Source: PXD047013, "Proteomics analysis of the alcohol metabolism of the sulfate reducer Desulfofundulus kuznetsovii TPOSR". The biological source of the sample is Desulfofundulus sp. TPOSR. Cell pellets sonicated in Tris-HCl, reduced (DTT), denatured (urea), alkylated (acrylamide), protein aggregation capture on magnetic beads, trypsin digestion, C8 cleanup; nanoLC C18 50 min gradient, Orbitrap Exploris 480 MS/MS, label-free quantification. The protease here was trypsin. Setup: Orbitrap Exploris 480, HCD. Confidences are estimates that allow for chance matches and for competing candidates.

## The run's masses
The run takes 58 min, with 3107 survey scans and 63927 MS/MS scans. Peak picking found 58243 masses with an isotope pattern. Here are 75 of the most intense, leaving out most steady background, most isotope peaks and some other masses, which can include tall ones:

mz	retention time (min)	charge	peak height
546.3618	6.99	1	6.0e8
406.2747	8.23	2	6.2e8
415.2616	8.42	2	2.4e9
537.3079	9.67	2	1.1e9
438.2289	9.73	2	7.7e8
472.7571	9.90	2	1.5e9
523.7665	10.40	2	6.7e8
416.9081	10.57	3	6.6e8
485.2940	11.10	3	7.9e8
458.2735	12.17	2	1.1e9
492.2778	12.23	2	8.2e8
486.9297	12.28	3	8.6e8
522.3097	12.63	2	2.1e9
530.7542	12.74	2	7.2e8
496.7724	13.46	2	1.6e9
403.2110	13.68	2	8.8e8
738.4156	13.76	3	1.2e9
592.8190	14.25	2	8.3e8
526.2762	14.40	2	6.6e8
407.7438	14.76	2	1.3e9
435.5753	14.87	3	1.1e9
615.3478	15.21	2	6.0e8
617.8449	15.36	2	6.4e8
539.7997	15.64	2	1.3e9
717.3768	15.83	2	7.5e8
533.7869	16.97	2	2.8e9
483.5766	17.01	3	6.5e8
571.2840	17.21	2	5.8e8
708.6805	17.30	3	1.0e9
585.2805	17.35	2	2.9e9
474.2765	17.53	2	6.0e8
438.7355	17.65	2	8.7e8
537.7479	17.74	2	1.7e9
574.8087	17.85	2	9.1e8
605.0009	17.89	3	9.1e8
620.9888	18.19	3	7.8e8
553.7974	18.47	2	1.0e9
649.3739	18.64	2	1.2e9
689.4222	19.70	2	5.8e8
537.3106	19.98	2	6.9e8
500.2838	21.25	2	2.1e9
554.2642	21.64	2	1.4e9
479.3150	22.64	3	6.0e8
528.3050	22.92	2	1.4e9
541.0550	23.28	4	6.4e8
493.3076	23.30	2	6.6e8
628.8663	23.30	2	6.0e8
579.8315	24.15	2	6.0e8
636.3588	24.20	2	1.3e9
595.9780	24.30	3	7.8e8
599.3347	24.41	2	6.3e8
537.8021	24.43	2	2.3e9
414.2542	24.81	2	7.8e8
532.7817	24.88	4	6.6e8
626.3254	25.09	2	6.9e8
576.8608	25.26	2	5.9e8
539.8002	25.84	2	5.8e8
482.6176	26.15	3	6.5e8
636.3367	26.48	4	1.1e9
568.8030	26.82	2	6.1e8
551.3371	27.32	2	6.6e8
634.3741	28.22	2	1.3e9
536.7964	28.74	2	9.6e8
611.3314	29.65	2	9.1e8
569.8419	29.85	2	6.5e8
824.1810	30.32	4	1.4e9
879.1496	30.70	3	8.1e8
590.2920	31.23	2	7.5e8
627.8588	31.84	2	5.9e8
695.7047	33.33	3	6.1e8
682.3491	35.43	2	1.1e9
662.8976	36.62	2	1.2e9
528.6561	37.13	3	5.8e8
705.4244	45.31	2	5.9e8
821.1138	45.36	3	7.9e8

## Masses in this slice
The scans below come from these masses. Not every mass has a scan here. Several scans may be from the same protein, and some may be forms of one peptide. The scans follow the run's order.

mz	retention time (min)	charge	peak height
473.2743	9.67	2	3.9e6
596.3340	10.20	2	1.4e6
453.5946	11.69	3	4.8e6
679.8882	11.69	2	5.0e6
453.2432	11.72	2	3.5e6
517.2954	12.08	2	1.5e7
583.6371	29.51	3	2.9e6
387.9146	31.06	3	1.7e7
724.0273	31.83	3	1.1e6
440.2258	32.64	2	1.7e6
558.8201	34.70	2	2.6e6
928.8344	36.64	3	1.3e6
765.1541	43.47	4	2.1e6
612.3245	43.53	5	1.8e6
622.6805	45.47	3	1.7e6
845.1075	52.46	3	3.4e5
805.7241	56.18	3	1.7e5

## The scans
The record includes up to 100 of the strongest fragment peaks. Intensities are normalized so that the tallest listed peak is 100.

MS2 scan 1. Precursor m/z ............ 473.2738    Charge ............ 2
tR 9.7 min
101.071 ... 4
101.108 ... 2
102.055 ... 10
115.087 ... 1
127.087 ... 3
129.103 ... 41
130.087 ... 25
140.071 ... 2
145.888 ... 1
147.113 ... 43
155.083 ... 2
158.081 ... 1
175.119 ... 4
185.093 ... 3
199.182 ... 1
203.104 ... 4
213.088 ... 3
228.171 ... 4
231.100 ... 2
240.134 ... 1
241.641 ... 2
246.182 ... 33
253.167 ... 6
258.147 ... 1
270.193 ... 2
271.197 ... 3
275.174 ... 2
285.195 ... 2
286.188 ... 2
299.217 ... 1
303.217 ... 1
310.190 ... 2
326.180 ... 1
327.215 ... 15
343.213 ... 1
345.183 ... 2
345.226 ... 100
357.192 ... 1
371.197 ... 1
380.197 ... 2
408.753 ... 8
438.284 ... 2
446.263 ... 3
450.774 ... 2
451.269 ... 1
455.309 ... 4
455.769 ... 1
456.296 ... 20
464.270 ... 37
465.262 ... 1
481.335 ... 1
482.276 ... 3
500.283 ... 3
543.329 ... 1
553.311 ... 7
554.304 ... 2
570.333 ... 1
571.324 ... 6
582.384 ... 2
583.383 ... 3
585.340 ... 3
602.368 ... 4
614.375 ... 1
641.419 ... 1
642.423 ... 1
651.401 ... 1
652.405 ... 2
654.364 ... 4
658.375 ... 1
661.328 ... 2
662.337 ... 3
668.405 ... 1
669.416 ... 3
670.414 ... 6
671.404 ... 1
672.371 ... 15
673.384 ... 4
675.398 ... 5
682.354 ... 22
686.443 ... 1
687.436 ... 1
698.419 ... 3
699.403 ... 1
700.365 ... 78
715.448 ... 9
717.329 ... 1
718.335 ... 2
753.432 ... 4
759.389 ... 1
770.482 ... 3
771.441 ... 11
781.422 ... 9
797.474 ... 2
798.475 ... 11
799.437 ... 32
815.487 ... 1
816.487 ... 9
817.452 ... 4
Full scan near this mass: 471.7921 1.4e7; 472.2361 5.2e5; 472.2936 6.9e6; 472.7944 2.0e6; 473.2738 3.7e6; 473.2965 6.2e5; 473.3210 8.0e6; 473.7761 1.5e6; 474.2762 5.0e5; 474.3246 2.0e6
Top hit: ETIRAEVK, 0.99
Protein: Elongation factor G (SAMN02745219_00901, A0A1M6DGA6, Desulfofundulus thermosubterraneus)
Peaks accounted for:
101.108,imm(K)
102.055,a(1)
129.103,y(1)-H2O
130.087,y(1)-NH3
147.113,y(1)
203.104,a(2)
213.088,b(2)-H2O
228.171,y(2)-H2O
231.100,b(2)
241.641,b(4)-H2O^2
246.182,y(2)
270.193,internal IR
357.192,internal RAE
408.753,y(7)^2
446.263,y(4)
464.270,precursor-H2O^2
482.276,b(4)-H2O
500.283,b(4)
543.329,a(5)
553.311,b(5)-H2O
554.304,b(5)-NH3
571.324,b(5)
585.340,y(5)-NH3
602.368,y(5)
672.371,a(6)
682.354,b(6)-H2O
698.419,y(6)-NH3
700.365,b(6)
715.448,y(6)
771.441,a(7)
781.422,b(7)-H2O
798.475,y(7)-H2O
799.437,b(7)
816.487,y(7)

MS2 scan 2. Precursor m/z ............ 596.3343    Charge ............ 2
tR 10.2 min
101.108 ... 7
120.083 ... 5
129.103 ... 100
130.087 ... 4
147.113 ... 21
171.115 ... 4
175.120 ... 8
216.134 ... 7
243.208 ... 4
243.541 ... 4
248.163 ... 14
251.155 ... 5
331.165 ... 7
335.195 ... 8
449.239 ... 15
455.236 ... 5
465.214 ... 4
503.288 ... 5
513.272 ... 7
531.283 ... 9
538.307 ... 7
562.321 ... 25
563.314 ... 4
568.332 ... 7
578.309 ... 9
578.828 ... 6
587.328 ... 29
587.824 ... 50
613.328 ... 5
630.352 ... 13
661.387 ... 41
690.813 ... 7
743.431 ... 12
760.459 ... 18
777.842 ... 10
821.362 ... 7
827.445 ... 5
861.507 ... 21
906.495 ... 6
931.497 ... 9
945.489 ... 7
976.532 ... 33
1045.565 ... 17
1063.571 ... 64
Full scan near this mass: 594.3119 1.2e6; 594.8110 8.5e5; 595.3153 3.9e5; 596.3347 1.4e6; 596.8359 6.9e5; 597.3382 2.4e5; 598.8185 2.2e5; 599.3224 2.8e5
Top hit: KSDTVVLNSTK, 0.99
Protein: Elongation factor G (SAMN02745219_00901, A0A1M6DGA6, Desulfofundulus thermosubterraneus)
Peaks accounted for:
101.108,a(1)
129.103,y(1)-H2O
130.087,y(1)-NH3
147.113,y(1)
216.134,b(2)
248.163,y(2)
331.165,b(3)
335.195,y(3)
449.239,y(4)
503.288,a(5)
513.272,b(5)-H2O
531.283,b(5)
562.321,y(5)
587.328,precursor-H2O^2
587.824,precursor-NH3^2
613.328,b(6)-NH3
630.352,b(6)
661.387,y(6)
743.431,b(7)
760.459,y(7)
861.507,y(8)
976.532,y(9)
1045.565,b(10)
1063.571,y(10)

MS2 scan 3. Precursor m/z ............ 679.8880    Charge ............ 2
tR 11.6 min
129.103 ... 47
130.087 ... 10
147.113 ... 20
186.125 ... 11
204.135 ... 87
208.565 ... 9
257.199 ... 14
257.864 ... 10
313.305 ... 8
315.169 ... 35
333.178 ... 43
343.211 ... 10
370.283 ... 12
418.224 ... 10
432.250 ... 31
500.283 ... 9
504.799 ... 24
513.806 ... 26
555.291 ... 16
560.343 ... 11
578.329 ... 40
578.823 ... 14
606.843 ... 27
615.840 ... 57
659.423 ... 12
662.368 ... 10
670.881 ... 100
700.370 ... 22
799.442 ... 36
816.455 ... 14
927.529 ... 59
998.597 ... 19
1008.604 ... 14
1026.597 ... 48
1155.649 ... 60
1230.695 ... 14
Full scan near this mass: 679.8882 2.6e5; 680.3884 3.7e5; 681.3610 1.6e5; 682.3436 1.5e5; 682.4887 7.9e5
Relative to scan 1, this peptide measures about 413.23 Da heavier. Shared peaks include scan 1's b(4), b(6), b(7) and y(1). Shifted by that mass: scan 1's y(2) to 659.423 (y(6) here).
Top hit: ETIRAEVKVEGK, 0.99
Protein: Elongation factor G (SAMN02745219_00901, A0A1M6DGA6, Desulfofundulus thermosubterraneus)
Peaks accounted for:
129.103,y(1)-H2O
130.087,y(1)-NH3
147.113,y(1)
186.125,y(2)-H2O
204.135,y(2)
315.169,y(3)-H2O
333.178,y(3)
432.250,y(4)
500.283,b(4)
504.799,b(9)-H2O^2
513.806,b(9)^2
560.343,y(5)
578.329,b(10)^2
606.843,b(11)^2
659.423,y(6)
670.881,precursor-H2O^2
700.370,b(6)
799.442,b(7)
927.529,b(8)
1008.604,b(9)-H2O
1026.597,b(9)
1155.649,b(10)

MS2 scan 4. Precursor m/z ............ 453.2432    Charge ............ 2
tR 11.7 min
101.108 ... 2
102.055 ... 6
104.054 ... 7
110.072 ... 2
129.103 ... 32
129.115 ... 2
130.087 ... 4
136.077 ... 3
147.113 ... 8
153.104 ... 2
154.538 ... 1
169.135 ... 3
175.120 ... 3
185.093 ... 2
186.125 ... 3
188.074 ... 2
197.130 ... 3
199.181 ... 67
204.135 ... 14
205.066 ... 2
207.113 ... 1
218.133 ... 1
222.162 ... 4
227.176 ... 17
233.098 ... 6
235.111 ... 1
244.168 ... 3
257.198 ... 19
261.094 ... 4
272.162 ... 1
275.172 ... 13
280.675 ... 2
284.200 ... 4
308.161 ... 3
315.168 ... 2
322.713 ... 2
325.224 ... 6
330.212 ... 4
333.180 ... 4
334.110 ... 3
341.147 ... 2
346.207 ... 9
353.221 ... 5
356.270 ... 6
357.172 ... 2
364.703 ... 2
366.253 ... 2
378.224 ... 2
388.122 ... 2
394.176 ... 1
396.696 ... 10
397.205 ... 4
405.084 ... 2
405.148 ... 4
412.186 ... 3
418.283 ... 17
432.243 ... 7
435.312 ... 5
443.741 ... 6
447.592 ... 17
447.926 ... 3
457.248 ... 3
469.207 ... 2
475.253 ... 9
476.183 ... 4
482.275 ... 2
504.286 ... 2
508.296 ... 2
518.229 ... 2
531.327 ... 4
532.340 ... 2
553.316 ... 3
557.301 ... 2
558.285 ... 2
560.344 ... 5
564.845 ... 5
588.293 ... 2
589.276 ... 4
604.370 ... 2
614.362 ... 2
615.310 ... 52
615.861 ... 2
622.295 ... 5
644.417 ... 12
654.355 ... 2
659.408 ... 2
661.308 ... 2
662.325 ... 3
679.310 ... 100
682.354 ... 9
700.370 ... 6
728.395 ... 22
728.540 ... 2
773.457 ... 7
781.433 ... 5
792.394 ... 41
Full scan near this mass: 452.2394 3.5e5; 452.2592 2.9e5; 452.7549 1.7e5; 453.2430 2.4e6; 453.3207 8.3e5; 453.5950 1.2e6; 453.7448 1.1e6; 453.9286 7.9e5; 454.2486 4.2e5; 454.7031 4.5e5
Top hit: ILGM[Oxidation]EAAGK, 0.99
Protein: Elongation factor G (SAMN02745219_00901, A0A1M6DGA6, Desulfofundulus thermosubterraneus)
Peaks accounted for:
101.108,imm(K)
102.055,imm(E)
104.054,imm(M)
129.103,y(1)-H2O
130.087,y(1)-NH3
147.113,y(1)
186.125,y(2)-H2O
199.181,a(2)
204.135,y(2)
205.066,internal GM[Oxidation]
227.176,b(2)
275.172,y(3)
284.200,b(3)
334.110,internal GM[Oxidation]E
346.207,y(4)
405.148,internal GM[Oxidation]EA
475.253,y(5)
615.310,y(7)-CH4SO
679.310,y(7)
728.395,y(8)-CH4SO
792.394,y(8)

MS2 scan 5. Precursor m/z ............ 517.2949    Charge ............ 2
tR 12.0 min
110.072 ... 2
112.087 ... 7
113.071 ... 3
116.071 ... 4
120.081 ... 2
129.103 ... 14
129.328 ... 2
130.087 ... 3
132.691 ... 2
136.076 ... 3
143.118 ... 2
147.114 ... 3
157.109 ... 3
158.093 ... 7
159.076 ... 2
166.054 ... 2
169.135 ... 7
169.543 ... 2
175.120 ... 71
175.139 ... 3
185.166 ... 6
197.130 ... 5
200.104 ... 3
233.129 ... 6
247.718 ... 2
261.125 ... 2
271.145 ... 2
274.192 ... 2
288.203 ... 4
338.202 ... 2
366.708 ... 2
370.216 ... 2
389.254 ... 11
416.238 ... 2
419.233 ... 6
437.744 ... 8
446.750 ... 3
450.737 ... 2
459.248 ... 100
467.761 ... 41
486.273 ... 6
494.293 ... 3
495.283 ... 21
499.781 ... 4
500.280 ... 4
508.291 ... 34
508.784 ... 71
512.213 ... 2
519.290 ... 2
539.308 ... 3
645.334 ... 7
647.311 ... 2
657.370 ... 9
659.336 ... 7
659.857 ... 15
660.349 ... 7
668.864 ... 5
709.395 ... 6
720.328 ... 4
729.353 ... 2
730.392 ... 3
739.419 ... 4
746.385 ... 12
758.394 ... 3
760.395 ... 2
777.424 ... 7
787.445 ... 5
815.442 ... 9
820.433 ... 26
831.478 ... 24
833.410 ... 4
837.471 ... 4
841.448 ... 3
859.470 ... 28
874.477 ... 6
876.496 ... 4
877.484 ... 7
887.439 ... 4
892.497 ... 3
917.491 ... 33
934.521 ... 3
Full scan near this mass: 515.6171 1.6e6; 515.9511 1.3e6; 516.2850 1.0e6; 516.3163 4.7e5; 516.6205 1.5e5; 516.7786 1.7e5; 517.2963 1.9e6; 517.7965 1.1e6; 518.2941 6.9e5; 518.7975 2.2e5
Top hit: VPYRETIR, 0.65
Protein: Elongation factor G (SAMN02745219_00901, A0A1M6DGA6, Desulfofundulus thermosubterraneus), if the peptide is right
Peaks accounted for:
112.087,imm(R-NH3)
136.076,imm(Y)
157.109,y(1)-H2O
158.093,y(1)-NH3
169.135,a(2)
175.120,y(1)
197.130,b(2)
233.129,internal PY-CO
261.125,internal PY
288.203,y(2)
389.254,y(3)
419.233,y(6)^2
459.248,y(7)-NH3^2
467.761,y(7)^2
500.280,y(4)-H2O
508.291,precursor-H2O^2
508.784,precursor-NH3^2
645.334,b(5)
657.370,y(5)-NH3
729.353,b(6)-NH3
746.385,b(6)
820.433,y(6)-NH3
831.478,a(7)
837.471,y(6)
841.448,b(7)-H2O
859.470,b(7)
917.491,y(7)-NH3
934.521,y(7)

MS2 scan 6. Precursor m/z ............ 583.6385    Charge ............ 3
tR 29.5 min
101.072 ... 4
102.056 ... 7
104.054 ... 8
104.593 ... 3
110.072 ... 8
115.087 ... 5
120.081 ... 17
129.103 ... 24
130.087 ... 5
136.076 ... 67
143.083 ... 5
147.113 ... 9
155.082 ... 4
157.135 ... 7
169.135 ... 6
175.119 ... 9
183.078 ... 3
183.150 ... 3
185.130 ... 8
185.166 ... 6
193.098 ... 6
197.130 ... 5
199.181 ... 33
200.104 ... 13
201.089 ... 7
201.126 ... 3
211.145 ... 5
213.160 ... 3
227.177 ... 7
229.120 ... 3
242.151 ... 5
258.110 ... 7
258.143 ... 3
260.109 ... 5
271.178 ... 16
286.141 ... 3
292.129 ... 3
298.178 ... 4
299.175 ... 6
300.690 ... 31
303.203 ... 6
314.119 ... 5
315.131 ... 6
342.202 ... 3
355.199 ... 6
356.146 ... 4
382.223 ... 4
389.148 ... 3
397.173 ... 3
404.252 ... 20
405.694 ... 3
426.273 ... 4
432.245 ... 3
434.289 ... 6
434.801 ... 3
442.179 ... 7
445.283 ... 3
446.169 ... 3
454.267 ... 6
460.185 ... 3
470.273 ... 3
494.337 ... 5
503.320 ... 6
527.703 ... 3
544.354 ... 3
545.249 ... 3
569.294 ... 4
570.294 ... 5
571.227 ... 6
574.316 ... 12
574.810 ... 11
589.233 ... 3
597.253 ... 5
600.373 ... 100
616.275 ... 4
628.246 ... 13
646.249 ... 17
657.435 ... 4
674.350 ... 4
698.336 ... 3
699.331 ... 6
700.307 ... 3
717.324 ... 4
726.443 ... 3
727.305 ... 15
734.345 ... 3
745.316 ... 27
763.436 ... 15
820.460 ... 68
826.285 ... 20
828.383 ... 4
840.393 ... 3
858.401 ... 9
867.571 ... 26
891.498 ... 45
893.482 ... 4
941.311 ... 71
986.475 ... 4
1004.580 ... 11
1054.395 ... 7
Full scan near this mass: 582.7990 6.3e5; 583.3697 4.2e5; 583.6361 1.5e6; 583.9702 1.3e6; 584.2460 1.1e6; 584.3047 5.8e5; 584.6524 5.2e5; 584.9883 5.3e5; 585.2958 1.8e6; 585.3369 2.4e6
Top hit: EAMQEGVLAGYPVTGVK, 0.99
Protein: Elongation factor G (SAMN02745219_00901, A0A1M6DGA6, Desulfofundulus thermosubterraneus)
Peaks accounted for:
101.072,imm(Q)
102.056,a(1)
104.054,imm(M)
129.103,y(1)-H2O
130.087,y(1)-NH3
136.076,imm(Y)
147.113,y(1)
157.135,internal LA-CO
169.135,internal PV-CO
183.078,b(2)-H2O
185.130,internal LA
185.166,internal VL-CO
197.130,internal PV
201.089,b(2)
201.126,internal VT
213.160,internal VL
242.151,internal LAG
258.110,internal QE
260.109,internal MQ
286.141,internal EGV
292.129,internal AGY
298.178,internal PVT
300.690,y(6)^2
303.203,y(3)
314.119,b(3)-H2O
315.131,internal QEG
355.199,internal PVTG
382.223,y(7)^2
389.148,internal MQE
404.252,y(4)
442.179,b(4)-H2O
446.169,internal MQEG
454.267,internal PVTGV
460.185,b(4)
503.320,y(5)
571.227,b(5)-H2O
589.233,b(5)
600.373,y(6)
628.246,b(6)-H2O
646.249,b(6)
717.324,a(7)
727.305,b(7)-H2O
745.316,b(7)
763.436,y(7)
820.460,y(8)
840.393,b(8)-H2O
858.401,b(8)
891.498,y(9)
986.475,b(10)
1004.580,y(10)

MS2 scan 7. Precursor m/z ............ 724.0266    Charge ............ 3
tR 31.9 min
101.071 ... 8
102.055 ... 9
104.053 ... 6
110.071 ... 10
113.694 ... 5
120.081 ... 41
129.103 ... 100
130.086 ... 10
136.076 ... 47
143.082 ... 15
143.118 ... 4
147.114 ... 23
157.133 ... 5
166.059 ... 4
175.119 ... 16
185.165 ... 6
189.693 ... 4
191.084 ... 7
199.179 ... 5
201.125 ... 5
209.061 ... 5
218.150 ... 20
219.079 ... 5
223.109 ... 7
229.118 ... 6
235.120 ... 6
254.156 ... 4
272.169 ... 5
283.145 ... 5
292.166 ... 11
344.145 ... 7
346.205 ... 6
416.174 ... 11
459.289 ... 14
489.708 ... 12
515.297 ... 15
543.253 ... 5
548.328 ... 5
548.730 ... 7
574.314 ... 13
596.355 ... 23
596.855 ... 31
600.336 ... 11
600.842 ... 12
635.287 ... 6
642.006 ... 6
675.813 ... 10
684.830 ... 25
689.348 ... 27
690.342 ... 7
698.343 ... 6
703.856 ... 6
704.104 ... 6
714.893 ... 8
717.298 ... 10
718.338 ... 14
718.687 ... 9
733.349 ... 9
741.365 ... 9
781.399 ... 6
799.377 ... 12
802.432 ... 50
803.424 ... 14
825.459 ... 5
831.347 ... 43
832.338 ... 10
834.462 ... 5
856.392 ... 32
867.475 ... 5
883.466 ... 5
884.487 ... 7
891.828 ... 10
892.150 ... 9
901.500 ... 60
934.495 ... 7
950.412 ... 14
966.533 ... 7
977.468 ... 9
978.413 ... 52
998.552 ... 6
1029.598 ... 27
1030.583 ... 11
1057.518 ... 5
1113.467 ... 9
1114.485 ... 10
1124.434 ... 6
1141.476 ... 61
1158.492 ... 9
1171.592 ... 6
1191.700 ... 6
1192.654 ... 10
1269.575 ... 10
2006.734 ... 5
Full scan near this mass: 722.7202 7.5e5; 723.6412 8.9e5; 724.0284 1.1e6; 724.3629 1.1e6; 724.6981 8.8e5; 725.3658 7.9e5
Top hit: MDRENANFYKVLDDLQAK, 0.99
Protein: Elongation factor G (SAMN02745219_00901, A0A1M6DGA6, Desulfofundulus thermosubterraneus)
Peaks accounted for:
101.071,imm(Q)
102.055,imm(E)
104.053,imm(M)
120.081,imm(F)
129.103,y(1)-H2O
130.086,y(1)-NH3
136.076,imm(Y)
147.114,y(1)
201.125,y(2)-NH3
218.150,y(2)
219.079,a(2)
229.118,internal LD
292.166,internal YK
344.145,internal LDD
346.205,y(3)
416.174,b(7)^2
459.289,y(4)
489.708,b(8)^2
515.297,y(9)^2
574.314,y(5)
635.287,b(10)^2
642.006,y(16)^3
675.813,b(11)-H2O^2
684.830,b(11)^2
689.348,y(6)
717.298,b(6)
741.365,b(12)^2
802.432,y(7)
831.347,b(7)
856.392,b(14)^2
884.487,y(8)-NH3
901.500,y(8)
950.412,a(8)
978.413,b(8)
1029.598,y(9)
1124.434,b(9)-NH3
1141.476,b(9)
1192.654,y(10)
1269.575,b(10)

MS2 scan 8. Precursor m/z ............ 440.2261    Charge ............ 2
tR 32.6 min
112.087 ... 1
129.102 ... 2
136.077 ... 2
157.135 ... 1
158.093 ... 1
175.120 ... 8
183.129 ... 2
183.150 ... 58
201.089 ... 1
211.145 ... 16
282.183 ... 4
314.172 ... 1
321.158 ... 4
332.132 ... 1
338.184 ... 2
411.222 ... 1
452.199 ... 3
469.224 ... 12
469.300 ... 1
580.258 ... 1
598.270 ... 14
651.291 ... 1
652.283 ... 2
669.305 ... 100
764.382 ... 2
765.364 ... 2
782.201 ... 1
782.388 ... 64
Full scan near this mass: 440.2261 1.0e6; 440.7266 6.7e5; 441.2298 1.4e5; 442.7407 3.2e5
Top hit: PLAEMYR, 0.99
Protein: Elongation factor G (SAMN02745219_00901, A0A1M6DGA6, Desulfofundulus thermosubterraneus)
Peaks accounted for:
112.087,imm(R-NH3)
136.077,imm(Y)
158.093,y(1)-NH3
175.120,y(1)
183.150,a(2)
201.089,internal AE
211.145,b(2)
282.183,b(3)
314.172,internal LAE
321.158,y(2)-NH3
338.184,y(2)
411.222,b(4)
452.199,y(3)-NH3
469.224,y(3)
580.258,y(4)-H2O
598.270,y(4)
651.291,y(5)-H2O
652.283,y(5)-NH3
669.305,y(5)
764.382,y(6)-H2O
765.364,y(6)-NH3
782.388,y(6)

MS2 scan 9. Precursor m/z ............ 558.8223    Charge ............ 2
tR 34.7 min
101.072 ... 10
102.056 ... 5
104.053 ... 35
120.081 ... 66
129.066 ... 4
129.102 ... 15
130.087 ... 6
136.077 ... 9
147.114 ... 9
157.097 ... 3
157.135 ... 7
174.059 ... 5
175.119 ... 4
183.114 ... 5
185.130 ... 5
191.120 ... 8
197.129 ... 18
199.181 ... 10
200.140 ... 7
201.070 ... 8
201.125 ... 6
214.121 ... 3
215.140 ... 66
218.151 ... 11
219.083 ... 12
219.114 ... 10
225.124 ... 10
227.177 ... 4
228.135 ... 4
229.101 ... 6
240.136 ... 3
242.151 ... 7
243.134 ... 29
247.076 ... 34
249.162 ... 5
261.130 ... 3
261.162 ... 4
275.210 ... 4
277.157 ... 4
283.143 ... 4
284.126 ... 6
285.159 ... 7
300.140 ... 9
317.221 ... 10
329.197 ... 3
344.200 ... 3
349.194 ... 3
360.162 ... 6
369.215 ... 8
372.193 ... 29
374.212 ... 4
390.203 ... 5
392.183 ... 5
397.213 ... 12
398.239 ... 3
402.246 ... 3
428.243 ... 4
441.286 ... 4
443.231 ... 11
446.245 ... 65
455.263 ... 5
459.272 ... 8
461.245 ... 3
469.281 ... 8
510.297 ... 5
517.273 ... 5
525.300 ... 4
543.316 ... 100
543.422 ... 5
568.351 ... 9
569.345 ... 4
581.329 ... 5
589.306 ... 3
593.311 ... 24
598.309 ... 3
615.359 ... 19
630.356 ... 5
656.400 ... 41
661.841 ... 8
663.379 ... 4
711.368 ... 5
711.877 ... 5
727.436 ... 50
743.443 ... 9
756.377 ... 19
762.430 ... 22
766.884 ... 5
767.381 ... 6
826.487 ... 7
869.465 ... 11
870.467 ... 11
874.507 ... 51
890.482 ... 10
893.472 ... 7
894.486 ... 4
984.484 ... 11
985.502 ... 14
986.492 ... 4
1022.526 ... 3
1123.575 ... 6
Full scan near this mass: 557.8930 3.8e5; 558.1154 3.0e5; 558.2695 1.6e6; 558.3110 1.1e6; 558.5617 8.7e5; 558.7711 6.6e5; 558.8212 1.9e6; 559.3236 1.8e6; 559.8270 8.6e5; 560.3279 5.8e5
Top hit: ELFALPEGIK, 0.99
Protein: histidine kinase (SAMN02745219_00224, A0A1M6APA9, Desulfofundulus thermosubterraneus)
Peaks accounted for:
102.056,a(1)
120.081,imm(F)
129.102,y(1)-H2O
130.087,y(1)-NH3
147.114,y(1)
157.135,internal AL-CO
185.130,internal AL
191.120,internal FA-CO
215.140,a(2)
219.114,internal FA
225.124,b(2)-H2O
243.134,b(2)
261.162,internal LF
284.126,internal PEG
317.221,y(3)
372.193,b(3)-H2O
390.203,b(3)
397.213,internal LPEG
443.231,b(4)-H2O
461.245,b(4)
525.300,y(5)-H2O
543.316,y(5)
656.400,y(6)
727.436,y(7)
874.507,y(8)
Looks chimeric with: MDIYFPMAK (2+, m/z 558.27): y(2) 218.151, b(2) 247.076, y(3) 349.194, b(3) 360.162, y(4) 446.245, y(5) 593.311, y(6) 756.377, y(7) 869.465, y(8) 984.484

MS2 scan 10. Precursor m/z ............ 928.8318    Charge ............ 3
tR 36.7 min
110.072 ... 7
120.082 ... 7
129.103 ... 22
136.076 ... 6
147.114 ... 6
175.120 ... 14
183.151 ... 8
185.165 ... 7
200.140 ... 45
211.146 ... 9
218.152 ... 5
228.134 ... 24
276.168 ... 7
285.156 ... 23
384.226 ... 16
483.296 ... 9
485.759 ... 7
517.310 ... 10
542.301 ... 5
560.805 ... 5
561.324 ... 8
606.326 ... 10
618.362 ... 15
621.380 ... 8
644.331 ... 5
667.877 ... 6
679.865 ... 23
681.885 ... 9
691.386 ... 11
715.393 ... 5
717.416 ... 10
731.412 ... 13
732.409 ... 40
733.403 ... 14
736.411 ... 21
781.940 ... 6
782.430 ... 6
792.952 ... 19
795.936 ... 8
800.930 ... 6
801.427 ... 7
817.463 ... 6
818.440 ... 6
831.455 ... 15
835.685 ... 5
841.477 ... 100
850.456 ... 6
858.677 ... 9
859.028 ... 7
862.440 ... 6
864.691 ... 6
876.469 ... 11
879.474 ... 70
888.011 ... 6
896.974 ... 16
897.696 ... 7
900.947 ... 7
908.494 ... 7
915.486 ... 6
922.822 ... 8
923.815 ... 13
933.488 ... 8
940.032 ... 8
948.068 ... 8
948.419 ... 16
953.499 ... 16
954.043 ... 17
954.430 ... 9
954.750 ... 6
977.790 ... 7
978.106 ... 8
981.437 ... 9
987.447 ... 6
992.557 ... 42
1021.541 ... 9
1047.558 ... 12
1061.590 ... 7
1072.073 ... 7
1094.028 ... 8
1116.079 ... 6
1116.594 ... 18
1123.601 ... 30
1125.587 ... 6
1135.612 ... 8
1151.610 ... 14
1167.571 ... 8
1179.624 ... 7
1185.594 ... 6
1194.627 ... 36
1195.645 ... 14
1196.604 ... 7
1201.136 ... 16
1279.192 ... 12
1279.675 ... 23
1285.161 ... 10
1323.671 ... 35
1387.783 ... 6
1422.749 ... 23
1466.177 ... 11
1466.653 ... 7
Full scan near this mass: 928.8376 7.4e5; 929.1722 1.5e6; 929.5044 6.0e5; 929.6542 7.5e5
Top hit: NIGVVAHGGAGKTSLVEAMLFNTGAITR, 0.90
Protein: Elongation factor G (SAMN02745219_00901, A0A1M6DGA6, Desulfofundulus thermosubterraneus)
Peaks accounted for:
110.072,imm(H)
120.082,imm(F)
175.120,y(1)
200.140,a(2)
228.134,b(2)
276.168,y(2)
285.156,b(3)
384.226,b(4)
483.296,b(5)
517.310,y(5)
618.362,y(6)
681.885,b(15)^2
691.386,b(7)
731.412,b(16)^2
732.409,y(7)
795.936,b(17)^2
831.455,b(18)^2
876.469,b(10)
879.474,y(8)
896.974,b(19)^2
915.486,b(11)-H2O
922.822,precursor-H2O^3
933.488,b(11)
953.499,b(20)^2
992.557,y(9)
1047.558,y(21)^2
1061.590,b(12)
1116.079,y(22)^2
1123.601,y(10)
1125.587,b(23)-H2O^2
1151.610,y(23)^2
1194.627,y(11)
1201.136,y(24)^2
1279.192,y(26)^2
1323.671,y(12)
1422.749,y(13)

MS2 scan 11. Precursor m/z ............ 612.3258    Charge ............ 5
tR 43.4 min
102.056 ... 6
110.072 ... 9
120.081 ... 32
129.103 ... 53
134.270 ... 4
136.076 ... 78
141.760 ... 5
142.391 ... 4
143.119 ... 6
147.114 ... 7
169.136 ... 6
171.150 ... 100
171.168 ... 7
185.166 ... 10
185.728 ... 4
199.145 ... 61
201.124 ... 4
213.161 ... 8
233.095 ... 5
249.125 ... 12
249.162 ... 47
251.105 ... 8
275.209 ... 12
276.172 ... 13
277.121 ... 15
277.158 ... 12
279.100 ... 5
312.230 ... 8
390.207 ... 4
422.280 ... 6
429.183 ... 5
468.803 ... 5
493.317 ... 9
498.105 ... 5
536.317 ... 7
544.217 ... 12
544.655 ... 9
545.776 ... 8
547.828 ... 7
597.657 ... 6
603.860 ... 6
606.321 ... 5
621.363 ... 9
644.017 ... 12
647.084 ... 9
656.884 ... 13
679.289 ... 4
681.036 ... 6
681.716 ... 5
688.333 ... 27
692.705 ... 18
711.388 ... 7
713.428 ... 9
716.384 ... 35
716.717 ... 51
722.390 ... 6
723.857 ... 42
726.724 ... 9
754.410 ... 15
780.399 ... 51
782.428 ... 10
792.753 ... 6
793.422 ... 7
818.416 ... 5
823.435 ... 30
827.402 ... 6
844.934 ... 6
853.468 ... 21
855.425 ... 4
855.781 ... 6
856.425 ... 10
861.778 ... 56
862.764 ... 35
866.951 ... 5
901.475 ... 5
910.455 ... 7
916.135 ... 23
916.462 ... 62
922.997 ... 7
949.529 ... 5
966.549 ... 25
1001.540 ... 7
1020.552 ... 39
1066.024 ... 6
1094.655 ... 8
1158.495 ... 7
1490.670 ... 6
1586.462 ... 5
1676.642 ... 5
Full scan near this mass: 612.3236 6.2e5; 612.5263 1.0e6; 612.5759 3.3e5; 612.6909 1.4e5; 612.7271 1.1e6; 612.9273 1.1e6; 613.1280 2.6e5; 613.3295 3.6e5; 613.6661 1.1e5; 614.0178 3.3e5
Top hit: VVLYDGSFHPVDSSELAFKIAASMAFKK, 0.99
Protein: Elongation factor G (SAMN02745219_00901, A0A1M6DGA6, Desulfofundulus thermosubterraneus)
Peaks accounted for:
102.056,imm(E)
110.072,imm(H)
120.081,imm(F)
129.103,y(1)-H2O
136.076,imm(Y)
147.114,y(1)
171.150,a(2)
185.166,internal VL-CO
199.145,b(2)
213.161,internal VL
249.162,internal LY-CO
251.105,internal YD-CO
275.209,y(2)
276.172,internal FK
277.158,internal LY
279.100,internal YD
312.230,b(3)
422.280,y(3)
493.317,y(4)
547.828,y(10)^2
621.363,y(11)^2
656.884,y(12)^2
711.388,y(6)
713.428,y(13)^2
782.428,y(7)
823.435,y(23)^3
853.468,y(8)
855.781,b(24)^3
861.778,y(24)^3
916.135,y(25)^3
949.529,y(9)-NH3
966.549,y(9)
1020.552,y(19)^2
1094.655,y(10)

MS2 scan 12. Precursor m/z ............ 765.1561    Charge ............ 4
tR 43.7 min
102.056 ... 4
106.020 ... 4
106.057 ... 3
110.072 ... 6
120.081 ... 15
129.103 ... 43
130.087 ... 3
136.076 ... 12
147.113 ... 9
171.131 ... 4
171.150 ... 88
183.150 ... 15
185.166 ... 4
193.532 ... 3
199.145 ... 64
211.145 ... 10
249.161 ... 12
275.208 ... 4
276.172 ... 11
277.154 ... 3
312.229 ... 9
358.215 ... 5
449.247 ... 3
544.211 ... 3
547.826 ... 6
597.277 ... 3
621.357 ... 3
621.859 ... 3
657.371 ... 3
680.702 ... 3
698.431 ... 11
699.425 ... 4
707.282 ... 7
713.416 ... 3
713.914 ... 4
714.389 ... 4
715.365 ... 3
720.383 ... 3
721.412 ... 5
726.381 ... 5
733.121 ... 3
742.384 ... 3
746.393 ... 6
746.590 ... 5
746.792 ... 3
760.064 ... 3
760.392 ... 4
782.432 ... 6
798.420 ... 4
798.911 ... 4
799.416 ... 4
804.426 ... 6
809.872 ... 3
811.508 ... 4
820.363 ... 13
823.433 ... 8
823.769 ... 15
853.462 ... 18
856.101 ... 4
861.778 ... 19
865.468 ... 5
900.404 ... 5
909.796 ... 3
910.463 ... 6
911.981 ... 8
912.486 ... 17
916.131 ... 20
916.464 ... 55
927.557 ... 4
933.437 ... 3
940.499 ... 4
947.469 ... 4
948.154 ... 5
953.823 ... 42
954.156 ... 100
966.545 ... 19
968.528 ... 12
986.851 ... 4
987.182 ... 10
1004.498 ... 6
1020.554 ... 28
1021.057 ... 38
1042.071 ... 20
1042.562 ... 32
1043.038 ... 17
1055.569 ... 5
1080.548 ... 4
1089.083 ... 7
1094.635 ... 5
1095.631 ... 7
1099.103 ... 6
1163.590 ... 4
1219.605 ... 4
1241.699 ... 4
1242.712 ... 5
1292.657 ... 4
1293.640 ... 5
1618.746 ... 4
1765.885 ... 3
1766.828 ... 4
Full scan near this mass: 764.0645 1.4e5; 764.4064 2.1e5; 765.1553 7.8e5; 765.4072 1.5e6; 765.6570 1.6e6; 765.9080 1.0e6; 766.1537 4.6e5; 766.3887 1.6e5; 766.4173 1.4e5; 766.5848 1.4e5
The same neutral mass as scan 11, at another charge and at about the same time. Shared peaks include that scan's y(10), y(10)^2, y(11)^2, y(13)^2, y(19)^2, y(23)^3, y(24)^3 and y(25)^3.
Top hit: VVLYDGSFHPVDSSELAFKIAASMAFKK, 0.99
Protein: Elongation factor G (SAMN02745219_00901, A0A1M6DGA6, Desulfofundulus thermosubterraneus)
Peaks accounted for:
102.056,imm(E)
110.072,imm(H)
120.081,imm(F)
129.103,y(1)-H2O
130.087,y(1)-NH3
136.076,imm(Y)
147.113,y(1)
171.150,a(2)
199.145,b(2)
275.208,y(2)
312.229,b(3)
547.826,y(10)^2
621.357,y(11)^2
621.859,y(11)^2 M+1
680.702,y(19)^3
713.416,y(13)^2
713.914,y(13)^2 M+1
726.381,y(20)^3
782.432,y(7)
804.426,y(22)^3
823.433,y(23)^3
823.769,y(23)^3 M+1
853.462,y(8)
861.778,y(24)^3
916.131,y(25)^3
916.464,y(25)^3 M+1
953.823,y(26)^3
954.156,y(26)^3 M+1
966.545,y(9)
986.851,y(27)^3
987.182,y(27)^3 M+1
1020.554,y(19)^2
1021.057,y(19)^2 M+1
1080.548,y(20)-NH3^2
1089.083,y(20)^2
1094.635,y(10)
1241.699,y(11)
1242.712,y(11) M+1

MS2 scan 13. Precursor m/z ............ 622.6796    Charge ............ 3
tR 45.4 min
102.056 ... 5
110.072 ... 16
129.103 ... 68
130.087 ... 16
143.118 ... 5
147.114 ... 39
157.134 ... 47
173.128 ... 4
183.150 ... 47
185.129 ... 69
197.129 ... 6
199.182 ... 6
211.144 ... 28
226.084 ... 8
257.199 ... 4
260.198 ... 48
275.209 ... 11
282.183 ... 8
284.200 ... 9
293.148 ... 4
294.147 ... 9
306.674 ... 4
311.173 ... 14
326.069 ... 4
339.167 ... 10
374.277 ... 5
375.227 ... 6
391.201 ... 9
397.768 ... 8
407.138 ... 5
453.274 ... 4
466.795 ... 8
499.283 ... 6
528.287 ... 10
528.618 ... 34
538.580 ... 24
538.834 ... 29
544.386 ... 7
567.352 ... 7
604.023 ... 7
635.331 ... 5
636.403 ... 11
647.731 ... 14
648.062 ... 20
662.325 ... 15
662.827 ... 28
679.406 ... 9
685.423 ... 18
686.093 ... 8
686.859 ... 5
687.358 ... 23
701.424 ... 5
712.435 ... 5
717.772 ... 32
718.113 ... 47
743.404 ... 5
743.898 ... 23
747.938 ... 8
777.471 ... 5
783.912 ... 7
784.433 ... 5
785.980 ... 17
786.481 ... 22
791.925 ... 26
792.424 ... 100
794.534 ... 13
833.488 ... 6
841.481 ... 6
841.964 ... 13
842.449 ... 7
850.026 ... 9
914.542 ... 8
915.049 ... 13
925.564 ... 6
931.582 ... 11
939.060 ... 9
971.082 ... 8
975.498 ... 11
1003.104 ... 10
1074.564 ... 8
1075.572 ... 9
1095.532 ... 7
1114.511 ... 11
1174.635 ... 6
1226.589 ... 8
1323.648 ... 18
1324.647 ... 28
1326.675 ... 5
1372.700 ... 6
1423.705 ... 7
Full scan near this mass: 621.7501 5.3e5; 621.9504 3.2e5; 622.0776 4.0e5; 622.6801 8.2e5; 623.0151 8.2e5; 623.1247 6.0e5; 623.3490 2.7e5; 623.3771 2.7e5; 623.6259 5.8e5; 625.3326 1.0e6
Top hit: ALVPLAEMYRYAIDLK, 0.90
Protein: Elongation factor G (SAMN02745219_00901, A0A1M6DGA6, Desulfofundulus thermosubterraneus)
Peaks accounted for:
102.056,imm(E)
129.103,y(1)-H2O
130.087,y(1)-NH3
147.114,y(1)
157.134,a(2)
185.129,b(2)
260.198,y(2)
282.183,internal PLA
284.200,b(3)
375.227,y(3)
528.287,y(13)^3
686.859,y(11)^2
743.404,y(12)^2
791.925,y(13)^2
1372.700,y(11)

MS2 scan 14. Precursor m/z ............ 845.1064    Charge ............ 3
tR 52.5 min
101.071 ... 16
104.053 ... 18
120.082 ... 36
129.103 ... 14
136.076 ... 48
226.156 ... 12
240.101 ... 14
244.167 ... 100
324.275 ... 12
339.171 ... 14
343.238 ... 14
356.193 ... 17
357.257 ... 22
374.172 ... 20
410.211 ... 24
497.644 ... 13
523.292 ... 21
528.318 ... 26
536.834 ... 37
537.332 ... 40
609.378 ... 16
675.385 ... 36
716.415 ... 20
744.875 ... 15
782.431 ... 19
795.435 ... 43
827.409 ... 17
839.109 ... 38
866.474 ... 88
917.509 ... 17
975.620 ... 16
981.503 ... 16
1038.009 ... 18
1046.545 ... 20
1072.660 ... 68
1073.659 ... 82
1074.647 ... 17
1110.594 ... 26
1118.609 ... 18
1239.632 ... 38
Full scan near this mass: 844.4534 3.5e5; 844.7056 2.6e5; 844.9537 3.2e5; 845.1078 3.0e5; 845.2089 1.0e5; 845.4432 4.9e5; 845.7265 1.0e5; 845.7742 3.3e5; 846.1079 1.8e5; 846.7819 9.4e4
Top hit: RLEPLADAPFEFTEEIFGGAVPK, 0.99
Protein: Elongation factor G (SAMN02745219_00901, A0A1M6DGA6, Desulfofundulus thermosubterraneus)
Peaks accounted for:
120.082,imm(F)
129.103,y(1)-H2O
226.156,y(2)-H2O
244.167,y(2)
343.238,y(3)
374.172,internal PFE
528.318,y(6)
609.378,b(5)
675.385,y(7)
795.435,b(7)
839.109,precursor-H2O^3
866.474,b(8)
917.509,y(9)
1046.545,y(10)
1110.594,b(10)
1239.632,b(11)

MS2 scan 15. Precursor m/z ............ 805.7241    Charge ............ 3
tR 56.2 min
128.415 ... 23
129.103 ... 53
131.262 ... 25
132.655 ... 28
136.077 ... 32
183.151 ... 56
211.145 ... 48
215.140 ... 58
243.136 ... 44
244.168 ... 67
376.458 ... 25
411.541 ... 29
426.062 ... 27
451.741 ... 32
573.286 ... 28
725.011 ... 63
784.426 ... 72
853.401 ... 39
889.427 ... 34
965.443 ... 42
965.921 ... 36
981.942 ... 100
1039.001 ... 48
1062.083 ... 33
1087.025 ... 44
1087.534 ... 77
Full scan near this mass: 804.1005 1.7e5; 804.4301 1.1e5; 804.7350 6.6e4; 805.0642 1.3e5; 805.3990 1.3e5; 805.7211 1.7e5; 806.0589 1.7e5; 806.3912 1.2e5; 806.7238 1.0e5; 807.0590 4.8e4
Top hit: LEPLADAPFEFTEEIFGGAVPK with a calcium ion in place of two protons (+37.947 Da); the site is not settled, 0.40
Protein: Elongation factor G (SAMN02745219_00901, A0A1M6DGA6, Desulfofundulus thermosubterraneus), if the peptide is right
Peaks accounted for:
129.103,y(1)-H2O
215.140,a(2)
243.136,b(2)
244.168,y(2)
853.401,y(15)^2
1087.025,y(20)^2
1087.534,y(20)^2 M+1

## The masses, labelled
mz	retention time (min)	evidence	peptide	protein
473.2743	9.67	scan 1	ETIRAEVK	Elongation factor G (A0A1M6DGA6)
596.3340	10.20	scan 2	KSDTVVLNSTK	Elongation factor G (A0A1M6DGA6)
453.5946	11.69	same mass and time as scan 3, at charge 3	ETIRAEVKVEGK	Elongation factor G (A0A1M6DGA6)
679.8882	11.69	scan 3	ETIRAEVKVEGK	Elongation factor G (A0A1M6DGA6)
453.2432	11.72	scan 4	ILGM[Oxidation]EAAGK	Elongation factor G (A0A1M6DGA6)
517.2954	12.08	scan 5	VPYRETIR (uncertain)	Elongation factor G (A0A1M6DGA6), if the peptide is right
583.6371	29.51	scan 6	EAMQEGVLAGYPVTGVK	Elongation factor G (A0A1M6DGA6)
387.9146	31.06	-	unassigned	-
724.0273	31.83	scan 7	MDRENANFYKVLDDLQAK	Elongation factor G (A0A1M6DGA6)
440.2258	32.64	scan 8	PLAEMYR	Elongation factor G (A0A1M6DGA6)
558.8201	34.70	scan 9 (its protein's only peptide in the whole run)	ELFALPEGIK	histidine kinase (A0A1M6APA9) (rests on one peptide)
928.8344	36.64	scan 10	NIGVVAHGGAGKTSLVEAMLFNTGAITR	Elongation factor G (A0A1M6DGA6)
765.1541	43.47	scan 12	VVLYDGSFHPVDSSELAFKIAASMAFKK	Elongation factor G (A0A1M6DGA6)
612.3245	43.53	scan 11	VVLYDGSFHPVDSSELAFKIAASMAFKK	Elongation factor G (A0A1M6DGA6)
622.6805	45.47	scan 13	ALVPLAEMYRYAIDLK	Elongation factor G (A0A1M6DGA6)
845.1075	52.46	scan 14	RLEPLADAPFEFTEEIFGGAVPK	Elongation factor G (A0A1M6DGA6)
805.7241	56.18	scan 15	LEPLADAPFEFTEEIFGGAVPK + a calcium ion in place of two protons (+37.947 Da) (site open) (only a guess)	Elongation factor G (A0A1M6DGA6), if the peptide is right

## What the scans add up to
- Scans 1, 2, 3, 4, 6, 7, 8, 10, 11, 12, 13 and 14: 11 peptides of Elongation factor G (SAMN02745219_00901, A0A1M6DGA6, Desulfofundulus thermosubterraneus). These scans cover residues 11-38, 136-153, 312-322, 460-471, 488-510, 522-566, 605-613 and 619-634 of its 673 residues. Scans 5 and 15 may belong here too.